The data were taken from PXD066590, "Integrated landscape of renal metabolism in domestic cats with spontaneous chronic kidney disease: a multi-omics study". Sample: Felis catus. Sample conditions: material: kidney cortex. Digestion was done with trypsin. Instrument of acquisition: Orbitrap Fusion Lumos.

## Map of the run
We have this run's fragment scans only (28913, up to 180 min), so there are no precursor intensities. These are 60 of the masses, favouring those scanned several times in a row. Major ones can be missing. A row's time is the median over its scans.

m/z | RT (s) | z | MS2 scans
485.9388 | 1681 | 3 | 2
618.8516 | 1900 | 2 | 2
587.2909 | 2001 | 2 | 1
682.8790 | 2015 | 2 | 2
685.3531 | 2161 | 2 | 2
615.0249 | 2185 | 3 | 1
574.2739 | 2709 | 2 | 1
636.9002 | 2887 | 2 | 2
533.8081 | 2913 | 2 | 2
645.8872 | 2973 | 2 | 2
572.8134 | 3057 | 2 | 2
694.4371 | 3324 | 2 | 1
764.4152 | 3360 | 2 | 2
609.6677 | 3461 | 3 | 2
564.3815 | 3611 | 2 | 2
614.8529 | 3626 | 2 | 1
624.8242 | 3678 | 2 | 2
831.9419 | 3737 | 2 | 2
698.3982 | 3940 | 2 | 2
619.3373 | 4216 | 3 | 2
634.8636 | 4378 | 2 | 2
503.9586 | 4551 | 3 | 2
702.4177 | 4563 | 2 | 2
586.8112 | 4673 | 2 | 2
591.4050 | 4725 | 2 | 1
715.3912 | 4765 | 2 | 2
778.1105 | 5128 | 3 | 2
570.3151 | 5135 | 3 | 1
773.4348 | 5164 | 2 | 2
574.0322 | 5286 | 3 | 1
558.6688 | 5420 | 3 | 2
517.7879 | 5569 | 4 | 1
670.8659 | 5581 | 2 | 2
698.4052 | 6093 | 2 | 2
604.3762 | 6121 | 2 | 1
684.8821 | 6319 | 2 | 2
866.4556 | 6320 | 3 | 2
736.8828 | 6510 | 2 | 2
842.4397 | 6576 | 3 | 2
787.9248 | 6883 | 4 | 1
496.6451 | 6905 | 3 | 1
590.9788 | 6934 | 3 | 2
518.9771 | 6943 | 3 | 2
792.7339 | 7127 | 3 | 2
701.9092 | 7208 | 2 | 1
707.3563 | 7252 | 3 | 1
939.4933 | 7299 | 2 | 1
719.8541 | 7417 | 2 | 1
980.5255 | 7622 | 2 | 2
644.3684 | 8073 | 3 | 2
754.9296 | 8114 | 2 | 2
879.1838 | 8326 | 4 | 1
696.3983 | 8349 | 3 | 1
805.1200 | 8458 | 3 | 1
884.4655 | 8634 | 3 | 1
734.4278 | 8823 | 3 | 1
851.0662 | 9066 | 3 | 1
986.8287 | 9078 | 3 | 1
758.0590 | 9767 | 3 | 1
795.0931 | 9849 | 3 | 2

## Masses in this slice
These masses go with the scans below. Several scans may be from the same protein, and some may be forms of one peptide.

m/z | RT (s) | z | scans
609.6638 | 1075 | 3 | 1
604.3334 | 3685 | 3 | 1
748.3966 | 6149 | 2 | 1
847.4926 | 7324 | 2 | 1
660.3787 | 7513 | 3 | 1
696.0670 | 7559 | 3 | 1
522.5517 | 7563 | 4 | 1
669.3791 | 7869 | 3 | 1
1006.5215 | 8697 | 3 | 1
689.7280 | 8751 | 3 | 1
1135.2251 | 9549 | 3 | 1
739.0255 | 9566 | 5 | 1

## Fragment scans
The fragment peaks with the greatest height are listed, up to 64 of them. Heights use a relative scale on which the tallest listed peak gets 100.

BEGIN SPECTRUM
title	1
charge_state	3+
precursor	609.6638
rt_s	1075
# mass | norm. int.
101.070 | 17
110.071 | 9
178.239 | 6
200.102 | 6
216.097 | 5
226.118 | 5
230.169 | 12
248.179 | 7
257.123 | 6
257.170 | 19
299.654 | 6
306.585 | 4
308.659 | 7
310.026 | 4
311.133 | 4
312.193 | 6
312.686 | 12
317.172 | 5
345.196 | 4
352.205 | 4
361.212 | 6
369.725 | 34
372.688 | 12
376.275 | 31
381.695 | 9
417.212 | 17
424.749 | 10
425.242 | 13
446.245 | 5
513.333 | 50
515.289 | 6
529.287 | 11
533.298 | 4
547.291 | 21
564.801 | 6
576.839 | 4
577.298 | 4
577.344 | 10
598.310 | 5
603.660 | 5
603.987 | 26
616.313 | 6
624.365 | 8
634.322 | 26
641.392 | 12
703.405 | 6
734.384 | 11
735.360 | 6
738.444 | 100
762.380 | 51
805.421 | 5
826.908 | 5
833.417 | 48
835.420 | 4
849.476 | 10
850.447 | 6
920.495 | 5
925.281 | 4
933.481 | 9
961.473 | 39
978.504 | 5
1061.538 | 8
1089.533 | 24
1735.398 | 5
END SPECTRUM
Candidate peptides: {"[TMT6plex]-DTTSQAQQPQHK[TMT6plex]": "99%"}
Source protein: Perilipin (PLIN2, A0ABI7YFU1)
Assignments:
738.444: y4
762.380: b5
513.333: y2
833.417: b6
961.473: b7
369.725: y4 2+
376.275: y1
603.987: p-NH3 3+
634.322: b4
1089.533: b8
547.291: b3
257.170: y2 2+
101.070: imm. Q
425.242: y5-NH3 2+
312.686: y3-NH3 2+
641.392: y3
230.169: intact tag
734.384: a5
849.476: y5-NH3
933.481: a7
110.071: imm. H
1061.538: a8
624.365: y3-NH3
616.313: b4-H2O
200.102: int. QA
257.123: int. QQ
361.212: y4-NH3 2+
446.245: b2
603.660: p-H2O 3+
805.421: a6
226.118: int. QP
216.097: int. SQ
533.298: y7 2+
345.196: b1

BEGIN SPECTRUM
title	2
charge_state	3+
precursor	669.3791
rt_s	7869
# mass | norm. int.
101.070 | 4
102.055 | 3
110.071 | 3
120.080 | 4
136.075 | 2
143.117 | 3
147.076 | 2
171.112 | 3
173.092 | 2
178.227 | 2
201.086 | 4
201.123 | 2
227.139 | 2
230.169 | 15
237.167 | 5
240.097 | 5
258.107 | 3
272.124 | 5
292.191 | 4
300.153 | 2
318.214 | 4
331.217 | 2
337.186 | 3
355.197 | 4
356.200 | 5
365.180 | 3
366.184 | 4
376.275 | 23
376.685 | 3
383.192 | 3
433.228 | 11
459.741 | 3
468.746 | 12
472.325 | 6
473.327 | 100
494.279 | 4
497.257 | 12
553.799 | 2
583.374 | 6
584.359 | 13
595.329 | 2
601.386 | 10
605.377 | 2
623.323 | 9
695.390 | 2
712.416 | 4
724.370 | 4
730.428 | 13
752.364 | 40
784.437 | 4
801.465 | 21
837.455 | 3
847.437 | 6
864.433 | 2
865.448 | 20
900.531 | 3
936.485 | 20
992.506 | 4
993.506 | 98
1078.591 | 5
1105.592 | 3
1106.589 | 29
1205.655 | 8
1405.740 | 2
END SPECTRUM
Candidate peptides: {"[TMT6plex]-TYEEIAGLVAEQPK[TMT6plex]": "99%"}
Source protein: Sorting nexin (SNX9, A0ABI7XMS9)
Assignments:
473.327: y2
993.506: b7
752.364: b4
1106.589: b8
376.275: y1
801.465: y5
865.448: b5
936.485: b6
230.169: intact tag
584.359: y3-NH3
730.428: y4
601.386: y3
623.323: b3
1205.655: b9
847.437: b5-H2O
583.374: y3-H2O
237.167: y2 2+
240.097: int. EQ-H2O
1078.591: a8
201.086: int. AE
712.416: y4-H2O
784.437: y5-NH3
101.070: imm. Q
724.370: a4
494.279: b2
900.531: y6
258.107: int. EQ
143.117: int. GL-CO
837.455: a5
171.112: int. GL
102.055: imm. E
136.075: imm. Y
331.217: b1
595.329: a3
173.092: int. AE-CO
1405.740: b11
300.153: int. VAE

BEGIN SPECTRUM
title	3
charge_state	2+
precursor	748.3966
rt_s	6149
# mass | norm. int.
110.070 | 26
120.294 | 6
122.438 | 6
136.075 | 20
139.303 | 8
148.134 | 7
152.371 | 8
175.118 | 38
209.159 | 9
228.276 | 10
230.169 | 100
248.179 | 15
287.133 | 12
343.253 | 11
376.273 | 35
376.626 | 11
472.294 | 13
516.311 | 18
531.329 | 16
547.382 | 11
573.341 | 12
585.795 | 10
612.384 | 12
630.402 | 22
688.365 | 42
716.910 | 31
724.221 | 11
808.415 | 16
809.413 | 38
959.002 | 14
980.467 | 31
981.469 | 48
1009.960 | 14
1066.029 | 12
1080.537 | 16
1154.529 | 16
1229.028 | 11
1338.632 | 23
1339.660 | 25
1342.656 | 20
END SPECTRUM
Candidate peptides: {"[TMT6plex]-LETDYEVLER": "99%"}
Source protein: isoleucine--tRNA ligase (IARS1, A0ABI7X2A0)
Assignments:
230.169: intact tag
688.365: b4
175.118: y1
980.467: b6
136.075: imm. Y
516.311: y4
808.415: y6
472.294: b2
573.341: b3
287.133: y2-NH3
343.253: b1

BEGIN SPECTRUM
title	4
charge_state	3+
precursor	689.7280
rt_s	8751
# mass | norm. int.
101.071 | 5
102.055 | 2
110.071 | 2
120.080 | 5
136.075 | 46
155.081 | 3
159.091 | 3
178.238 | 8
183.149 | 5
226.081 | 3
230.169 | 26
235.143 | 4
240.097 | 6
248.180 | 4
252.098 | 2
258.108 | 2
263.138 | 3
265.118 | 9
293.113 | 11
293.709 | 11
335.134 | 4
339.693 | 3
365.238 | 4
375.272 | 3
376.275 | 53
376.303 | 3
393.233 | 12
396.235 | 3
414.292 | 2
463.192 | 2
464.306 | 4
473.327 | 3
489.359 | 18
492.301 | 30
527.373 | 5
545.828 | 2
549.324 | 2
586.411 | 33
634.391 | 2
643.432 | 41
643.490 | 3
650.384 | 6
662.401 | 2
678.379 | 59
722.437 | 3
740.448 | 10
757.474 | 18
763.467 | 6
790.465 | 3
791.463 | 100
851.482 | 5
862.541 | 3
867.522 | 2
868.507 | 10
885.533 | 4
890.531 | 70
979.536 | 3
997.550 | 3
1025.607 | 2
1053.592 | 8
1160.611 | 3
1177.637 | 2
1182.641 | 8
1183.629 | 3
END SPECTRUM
Candidate peptides: {"[TMT6plex]-YVWLVYEQNGPLK[TMT6plex]": "99%"}
Source protein: Phosphatidylethanolamine-binding protein 1 (PEBP1, A0ABI7Z938)
Assignments:
791.463: b4
890.531: b5
678.379: b3
376.275: y1
136.075: imm. Y
643.432: y4
586.411: y3
492.301: b2
230.169: intact tag
757.474: y5
489.359: y2
393.233: b1
293.709: y3 2+
293.113: int. YE
740.448: y5-NH3
868.507: y6-NH3
265.118: int. YE-CO
1182.641: b7
1053.592: b6
240.097: int. EQ-H2O
650.384: a3
763.467: a4
101.071: imm. Q
885.533: y6
464.306: a2
365.238: a1
235.143: int. VY-CO
862.541: a5
1160.611: y8-NH3
997.550: y7-NH3
159.091: imm. W
155.081: int. GP
263.138: int. VY
102.055: imm. E
1177.637: y8
1025.607: a6
258.108: int. EQ

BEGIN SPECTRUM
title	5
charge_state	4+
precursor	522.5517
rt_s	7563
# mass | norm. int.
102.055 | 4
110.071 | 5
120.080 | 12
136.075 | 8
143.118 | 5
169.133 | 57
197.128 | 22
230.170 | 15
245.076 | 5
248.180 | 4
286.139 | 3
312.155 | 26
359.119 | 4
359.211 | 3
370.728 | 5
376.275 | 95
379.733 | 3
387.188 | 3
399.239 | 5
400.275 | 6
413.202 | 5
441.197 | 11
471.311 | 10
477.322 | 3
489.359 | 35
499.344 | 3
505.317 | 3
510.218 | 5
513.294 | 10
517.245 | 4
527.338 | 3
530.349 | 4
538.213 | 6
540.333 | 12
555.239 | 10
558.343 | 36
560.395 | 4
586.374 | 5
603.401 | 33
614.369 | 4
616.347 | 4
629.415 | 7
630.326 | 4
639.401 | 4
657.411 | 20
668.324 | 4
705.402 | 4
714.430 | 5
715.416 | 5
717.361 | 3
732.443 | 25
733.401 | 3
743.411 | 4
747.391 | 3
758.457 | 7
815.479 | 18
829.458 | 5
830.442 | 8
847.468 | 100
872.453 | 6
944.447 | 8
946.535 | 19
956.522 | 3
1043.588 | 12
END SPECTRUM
Candidate peptides: {"[TMT6plex]-LGASVTGIDPVDENIK[TMT6plex] at M+1": "99%"}
Source protein: Ubiquinone biosynthesis O-methyltransferase, mitochondrial (COQ3, A0ABI7WVA4)
Assignments:
847.468: y5
376.275: y1
169.133: int. PV-CO
558.343: b4
489.359: y2
603.401: y3
312.155: int. DPV
732.443: y4
197.128: int. PV
657.411: b5
946.535: y6
815.479: b7
230.170: intact tag
540.333: b4-H2O
1043.588: b9
441.197: int. PVDE
513.294: y7-H2O 2+
555.239: int. PVDEN
471.311: b3
830.442: y5-NH3
758.457: b6
629.415: a5
400.275: b2
245.076: int. DE
715.416: y4-NH3
586.374: y3-NH3
829.458: y5-H2O
714.430: y4-H2O
102.055: imm. E
359.119: int. DEN
668.324: int. PVDENI
639.401: b5-H2O
530.349: a4
387.188: int. TGID
286.139: int. GID

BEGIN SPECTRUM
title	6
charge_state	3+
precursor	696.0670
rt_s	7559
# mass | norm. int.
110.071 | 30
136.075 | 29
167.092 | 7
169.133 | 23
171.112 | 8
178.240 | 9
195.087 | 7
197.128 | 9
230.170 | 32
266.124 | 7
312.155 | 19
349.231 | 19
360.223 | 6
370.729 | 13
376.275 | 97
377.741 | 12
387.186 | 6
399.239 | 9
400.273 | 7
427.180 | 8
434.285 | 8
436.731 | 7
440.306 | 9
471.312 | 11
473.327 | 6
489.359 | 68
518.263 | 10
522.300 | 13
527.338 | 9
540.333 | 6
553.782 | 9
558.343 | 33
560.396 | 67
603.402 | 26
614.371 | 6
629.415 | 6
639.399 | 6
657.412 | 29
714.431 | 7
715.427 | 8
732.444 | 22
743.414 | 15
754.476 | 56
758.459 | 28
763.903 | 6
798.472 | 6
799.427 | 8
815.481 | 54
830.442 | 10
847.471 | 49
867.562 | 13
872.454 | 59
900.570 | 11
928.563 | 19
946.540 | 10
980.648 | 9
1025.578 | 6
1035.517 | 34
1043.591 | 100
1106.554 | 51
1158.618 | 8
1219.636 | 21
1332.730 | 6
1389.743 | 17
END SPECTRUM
Candidate peptides: {"[TMT6plex]-LGASVTGIDPVDENIK[TMT6plex]": "99%"}
Source protein: Ubiquinone biosynthesis O-methyltransferase, mitochondrial (COQ3, A0ABI7WVA4)
Assignments:
1043.591: b9
376.275: y1
489.359: y2
815.481: b7
847.471: y5
558.343: b4
230.170: intact tag
657.412: b5
758.459: b6
603.402: y3
169.133: int. PV-CO
732.444: y4
928.563: b8
312.155: int. DPV
522.300: y7 2+
900.570: a8
471.312: b3
946.540: y6
830.442: y5-NH3
197.128: int. PV
1158.618: y8
427.180: int. DPVD
171.112: int. GI
799.427: y13-H2O 2+
400.273: b2
714.431: y4-H2O
387.186: int. TGID
540.333: b4-H2O
639.399: b5-H2O
629.415: a5
1025.578: b9-H2O
Likely interfering peptide: [TMT6plex]-PISSEEYALLGHALK[TMT6plex] (3+, m/z 696.07): b2 440.306, b3 527.338, y3 560.396, b4 614.371, b5 743.414, y5 754.476, y6 867.562, b6 872.454, y7 980.648, b7 1035.517, b8 1106.554, b9 1219.636, b10 1332.730, b11 1389.743

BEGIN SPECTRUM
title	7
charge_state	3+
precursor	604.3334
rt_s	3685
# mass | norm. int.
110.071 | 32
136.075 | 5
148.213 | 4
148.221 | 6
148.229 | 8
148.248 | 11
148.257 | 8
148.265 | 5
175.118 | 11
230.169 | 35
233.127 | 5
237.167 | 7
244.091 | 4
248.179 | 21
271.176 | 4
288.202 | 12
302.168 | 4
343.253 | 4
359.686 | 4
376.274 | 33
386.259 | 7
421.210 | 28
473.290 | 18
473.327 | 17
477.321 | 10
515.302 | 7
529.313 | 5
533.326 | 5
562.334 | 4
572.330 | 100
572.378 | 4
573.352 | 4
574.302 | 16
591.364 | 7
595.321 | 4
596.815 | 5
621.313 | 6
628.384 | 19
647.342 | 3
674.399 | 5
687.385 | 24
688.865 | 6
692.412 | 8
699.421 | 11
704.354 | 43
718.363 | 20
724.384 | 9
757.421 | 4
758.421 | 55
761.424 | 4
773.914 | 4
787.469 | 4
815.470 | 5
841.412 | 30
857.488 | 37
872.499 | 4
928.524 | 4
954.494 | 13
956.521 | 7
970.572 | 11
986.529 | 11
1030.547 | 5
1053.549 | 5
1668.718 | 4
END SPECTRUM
Candidate peptides: {"[TMT6plex]-NTELAVLHGETEIR": "99%"}
Source protein: isoleucine--tRNA ligase (IARS1, A0ABI7X2A0)
Assignments:
758.421: b5
704.354: y6
857.488: b6
230.169: intact tag
110.071: imm. H
841.412: y7
421.210: y7 2+
687.385: b4
574.302: b3
954.494: y8
288.202: y2
175.118: y1
970.572: b7
688.865: b11-H2O 2+
271.176: y2-NH3

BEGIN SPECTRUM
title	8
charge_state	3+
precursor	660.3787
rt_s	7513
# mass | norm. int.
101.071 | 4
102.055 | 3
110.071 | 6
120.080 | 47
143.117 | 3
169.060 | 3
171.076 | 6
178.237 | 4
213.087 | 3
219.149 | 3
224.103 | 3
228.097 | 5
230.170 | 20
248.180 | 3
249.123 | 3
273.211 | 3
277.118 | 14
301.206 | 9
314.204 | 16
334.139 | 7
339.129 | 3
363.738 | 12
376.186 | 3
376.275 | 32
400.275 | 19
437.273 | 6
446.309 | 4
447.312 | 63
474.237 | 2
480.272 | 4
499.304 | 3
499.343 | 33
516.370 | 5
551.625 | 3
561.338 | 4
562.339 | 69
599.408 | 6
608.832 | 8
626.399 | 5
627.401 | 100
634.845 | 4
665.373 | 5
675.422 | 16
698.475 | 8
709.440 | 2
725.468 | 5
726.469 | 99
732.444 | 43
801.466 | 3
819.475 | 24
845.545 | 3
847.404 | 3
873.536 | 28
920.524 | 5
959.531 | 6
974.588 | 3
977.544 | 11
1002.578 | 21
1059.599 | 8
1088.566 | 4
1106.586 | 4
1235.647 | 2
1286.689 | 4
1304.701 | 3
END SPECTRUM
Candidate peptides: {"[TMT6plex]-AVVQVFEGTSGIDAK[TMT6plex]": "99%"}
Source protein: V-type proton ATPase subunit B, brain isoform (PGM1, A0ABI7ZMF7)
Assignments:
627.401: b4
726.469: b5
562.339: y3
447.312: y2
120.080: imm. F
732.444: y5
499.343: b3
376.275: y1
873.536: b6
819.475: y6
1002.578: b7
230.170: intact tag
400.275: b2
675.422: y4
277.118: int. FE
977.544: y8
301.206: b1
1059.599: b8
698.475: a5
334.139: int. FEG
959.531: y8-H2O
599.408: a4
920.524: y7
1106.586: y9
1088.566: y9-H2O
1286.689: b11-H2O
101.071: imm. Q
480.272: y8-H2O 2+
974.588: a7
249.123: int. FE-CO
273.211: a1
845.545: a6
1304.701: b11
102.055: imm. E
801.466: y6-H2O
376.186: int. VFE
709.440: b5-NH3
1235.647: y10-H2O

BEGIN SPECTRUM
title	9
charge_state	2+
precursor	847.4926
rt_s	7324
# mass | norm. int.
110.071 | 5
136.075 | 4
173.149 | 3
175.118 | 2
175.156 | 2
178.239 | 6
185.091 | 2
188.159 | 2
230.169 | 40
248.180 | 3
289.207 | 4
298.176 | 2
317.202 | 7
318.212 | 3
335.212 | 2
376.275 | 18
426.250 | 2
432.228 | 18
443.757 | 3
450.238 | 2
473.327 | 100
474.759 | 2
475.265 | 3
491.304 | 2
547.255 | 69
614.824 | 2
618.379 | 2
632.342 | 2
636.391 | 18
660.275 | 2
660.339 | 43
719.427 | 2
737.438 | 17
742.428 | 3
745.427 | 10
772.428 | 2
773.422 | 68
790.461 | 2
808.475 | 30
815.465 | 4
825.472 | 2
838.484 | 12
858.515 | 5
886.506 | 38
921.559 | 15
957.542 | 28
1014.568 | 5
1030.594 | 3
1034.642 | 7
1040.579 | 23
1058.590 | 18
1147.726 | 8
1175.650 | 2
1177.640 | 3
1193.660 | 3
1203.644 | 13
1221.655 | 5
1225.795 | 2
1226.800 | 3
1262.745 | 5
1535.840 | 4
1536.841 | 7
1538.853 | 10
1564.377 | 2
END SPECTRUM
Candidate peptides: {"[TMT6plex]-SDDLLIATYPK[TMT6plex]": "99%"}
Source protein: Sulfotransferase (SULT1C4, A0ABI7VZS8)
Assignments:
473.327: y2
547.255: b3
773.422: b5
660.339: b4
230.169: intact tag
886.506: b6
808.475: y5
957.542: b7
1040.579: b8-H2O
636.391: y3
1058.590: b8
376.275: y1
432.228: b2
737.438: y4
921.559: y6
1203.644: b9-H2O
838.484: p-H2O 2+
745.427: a5
1147.726: y8
317.202: b1
1034.642: y7
1221.655: b9
1262.745: y9
858.515: a6
136.075: imm. Y
289.207: a1
1030.594: a8
1193.660: a9
719.427: y4-H2O
618.379: y3-H2O
790.461: y5-H2O
632.342: a4

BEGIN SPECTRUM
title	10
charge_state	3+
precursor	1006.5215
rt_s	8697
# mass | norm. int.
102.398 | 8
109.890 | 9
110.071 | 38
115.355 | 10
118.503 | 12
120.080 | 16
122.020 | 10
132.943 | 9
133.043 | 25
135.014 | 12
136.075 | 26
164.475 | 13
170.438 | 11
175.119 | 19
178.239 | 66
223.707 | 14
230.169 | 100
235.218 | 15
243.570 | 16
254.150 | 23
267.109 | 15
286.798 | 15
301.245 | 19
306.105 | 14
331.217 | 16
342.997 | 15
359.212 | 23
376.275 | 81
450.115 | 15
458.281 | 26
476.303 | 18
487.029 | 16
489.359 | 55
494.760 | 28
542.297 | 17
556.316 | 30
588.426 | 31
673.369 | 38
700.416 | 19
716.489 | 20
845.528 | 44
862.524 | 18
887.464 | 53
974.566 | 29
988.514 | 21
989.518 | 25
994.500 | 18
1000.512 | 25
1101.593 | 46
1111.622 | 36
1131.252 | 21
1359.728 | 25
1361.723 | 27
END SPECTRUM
Candidate peptides: {"[TMT6plex]-EVSQVDTIC[Carbamidomethyl]EC[Carbamidomethyl]LLEHEEQVLK[TMT6plex] at M+1": "99%"}
Source protein: Nucleoporin Nup133/Nup155-like C-terminal domain-containing protein (NUP133, A0ABI7XXY0)
Assignments:
230.169: intact tag
376.275: y1
489.359: y2
887.464: b6
1101.593: b8
845.528: y5
110.071: imm. H
673.369: b4
1111.622: y7
588.426: y3
556.316: y7 2+
974.566: y6
458.281: b2
133.043: imm. C(cam)
989.518: b7 13C
1000.512: p-NH3 3+
359.212: b1
988.514: b7
716.489: y4
331.217: a1
267.109: int. EH

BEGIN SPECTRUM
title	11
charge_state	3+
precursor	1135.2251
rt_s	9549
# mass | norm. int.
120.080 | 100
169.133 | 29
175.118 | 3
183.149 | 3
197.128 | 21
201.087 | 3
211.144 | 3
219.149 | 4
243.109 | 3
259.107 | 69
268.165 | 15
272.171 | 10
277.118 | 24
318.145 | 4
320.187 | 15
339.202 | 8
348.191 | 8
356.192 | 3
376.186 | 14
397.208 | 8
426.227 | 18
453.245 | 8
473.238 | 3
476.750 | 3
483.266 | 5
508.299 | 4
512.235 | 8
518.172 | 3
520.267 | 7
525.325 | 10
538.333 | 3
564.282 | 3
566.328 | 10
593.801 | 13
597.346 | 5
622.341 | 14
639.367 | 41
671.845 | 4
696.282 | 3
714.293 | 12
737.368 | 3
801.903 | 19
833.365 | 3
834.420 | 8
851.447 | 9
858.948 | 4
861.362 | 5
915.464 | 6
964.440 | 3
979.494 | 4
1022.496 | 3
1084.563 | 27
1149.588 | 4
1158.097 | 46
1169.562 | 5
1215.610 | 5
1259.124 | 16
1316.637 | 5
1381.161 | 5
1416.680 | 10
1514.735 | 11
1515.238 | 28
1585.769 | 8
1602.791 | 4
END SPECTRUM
Candidate peptides: {"[Acetyl]-SFVPVAEDSDFPIQNLPYGVFSTPDNPRPR": "99%"}
Source protein: Fumarylacetoacetase (FAH, A0ABI7ZMZ2)
Assignments:
120.080: imm. F
259.107: b2-H2O
1158.097: y20 2+
639.367: y5
169.133: int. VP-CO
1515.238: y27 2+ 13C
1084.563: y19 2+
277.118: b2
197.128: int. VP
801.903: y14 2+
426.227: y7 2+
1259.124: y22 2+
320.187: y5 2+
268.165: int. PVA
376.186: b3
622.341: y5-NH3
593.801: y10 2+
1514.735: y27 2+
272.171: y2
525.325: y4
566.328: int. PIQNL
1416.680: y25 2+
851.447: y7
397.208: int. PVAE
348.191: a3
453.245: int. PIQN
339.202: int. PIQ
834.420: y7-NH3
512.235: int. PVAED
1585.769: y14-NH3
520.267: y9 2+
915.464: y16 2+
1316.637: y23 2+
1169.562: y10-NH3
1215.610: y21 2+
1381.161: y24 2+
671.845: y12 2+
1149.588: y20-NH3 2+
979.494: y17 2+
1602.791: y14
318.145: int. PYG
508.299: y4-NH3
183.149: int. PI-CO
356.192: int. IQN
476.750: y8 2+
175.118: y1
201.087: int. AE
737.368: y6-NH3
564.282: int. PYGVF
473.238: b4
211.144: int. PI
1022.496: y9-NH3
243.109: int. QN

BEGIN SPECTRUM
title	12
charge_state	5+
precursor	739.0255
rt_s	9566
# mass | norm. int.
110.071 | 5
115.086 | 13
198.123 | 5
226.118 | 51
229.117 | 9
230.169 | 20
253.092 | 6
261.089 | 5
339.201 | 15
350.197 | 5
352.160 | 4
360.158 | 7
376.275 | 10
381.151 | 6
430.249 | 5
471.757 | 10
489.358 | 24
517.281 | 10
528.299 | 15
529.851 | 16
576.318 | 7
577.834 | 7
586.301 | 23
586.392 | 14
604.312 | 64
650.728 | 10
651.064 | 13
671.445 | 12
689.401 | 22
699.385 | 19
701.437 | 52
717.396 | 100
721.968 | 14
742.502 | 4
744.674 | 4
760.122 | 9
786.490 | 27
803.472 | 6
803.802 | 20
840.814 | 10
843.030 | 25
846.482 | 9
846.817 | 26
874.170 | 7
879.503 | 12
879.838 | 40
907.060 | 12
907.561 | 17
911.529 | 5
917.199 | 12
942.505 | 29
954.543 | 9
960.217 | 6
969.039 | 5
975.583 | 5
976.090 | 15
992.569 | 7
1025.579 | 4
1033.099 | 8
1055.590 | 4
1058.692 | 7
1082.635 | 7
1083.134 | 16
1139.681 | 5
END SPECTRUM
Candidate peptides: {"[TMT6plex]-EASSLPQLVEMIVDHQIETGLLK[TMT6plex]PDLK[TMT6plex]": "99%"}
Source protein: Anion exchange protein (SLC4A4, A0ABI7XV37)
Assignments:
717.396: b5
604.312: b4
701.437: y4
226.118: int. PQ
942.505: b7
786.490: y10 2+
846.817: y18 3+ 13C
843.030: y11 2+
489.358: y2
586.301: b4-H2O
689.401: a5
230.169: intact tag
699.385: b5-H2O
907.561: y12 2+ 13C
1083.134: y15 2+ 13C
529.851: y5 2+
339.201: int. LPQ
721.968: y9 2+
586.392: y6 2+
651.064: y13 3+ 13C
671.445: y8 2+
917.199: y20 3+
879.503: y19 3+
907.060: y12 2+
517.281: b3
376.275: y1
650.728: y13 3+
846.482: y18 3+
229.117: int. VE
1033.099: y14 2+
1058.692: y5
576.318: a4
360.158: int. VEM
1082.635: y15 2+
803.472: y17 3+
381.151: int. DHQ
253.092: int. DH
110.071: imm. H
975.583: y13 2+
430.249: b2
261.089: int. EM
198.123: int. PQ-CO
1055.590: b8
352.160: int. VDH

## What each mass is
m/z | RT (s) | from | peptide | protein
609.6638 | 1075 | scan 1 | [TMT6plex]-DTTSQAQQPQHK[TMT6plex] | PLIN2
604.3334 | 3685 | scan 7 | [TMT6plex]-NTELAVLHGETEIR | IARS1
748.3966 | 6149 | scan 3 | [TMT6plex]-LETDYEVLER | IARS1
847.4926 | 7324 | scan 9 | [TMT6plex]-SDDLLIATYPK[TMT6plex] | SULT1C4
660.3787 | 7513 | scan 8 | [TMT6plex]-AVVQVFEGTSGIDAK[TMT6plex] | PGM1
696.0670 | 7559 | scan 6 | [TMT6plex]-LGASVTGIDPVDENIK[TMT6plex] | COQ3
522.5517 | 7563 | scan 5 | [TMT6plex]-LGASVTGIDPVDENIK[TMT6plex] at M+1 | COQ3
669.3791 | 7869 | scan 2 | [TMT6plex]-TYEEIAGLVAEQPK[TMT6plex] | SNX9
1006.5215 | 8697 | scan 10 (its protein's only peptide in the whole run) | [TMT6plex]-EVSQVDTIC[Carbamidomethyl]EC[Carbamidomethyl]LLEHEEQVLK[TMT6plex] at M+1 | NUP133 (rests on one peptide)
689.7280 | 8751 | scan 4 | [TMT6plex]-YVWLVYEQNGPLK[TMT6plex] | PEBP1
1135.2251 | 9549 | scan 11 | [Acetyl]-SFVPVAEDSDFPIQNLPYGVFSTPDNPRPR | FAH
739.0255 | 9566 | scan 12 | [TMT6plex]-EASSLPQLVEMIVDHQIETGLLK[TMT6plex]PDLK[TMT6plex] | SLC4A4

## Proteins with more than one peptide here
- Scans 3 and 7: 2 peptides of isoleucine--tRNA ligase (IARS1, A0ABI7X2A0). These scans cover residues 309-318 and 1166-1179 of its 1302 residues.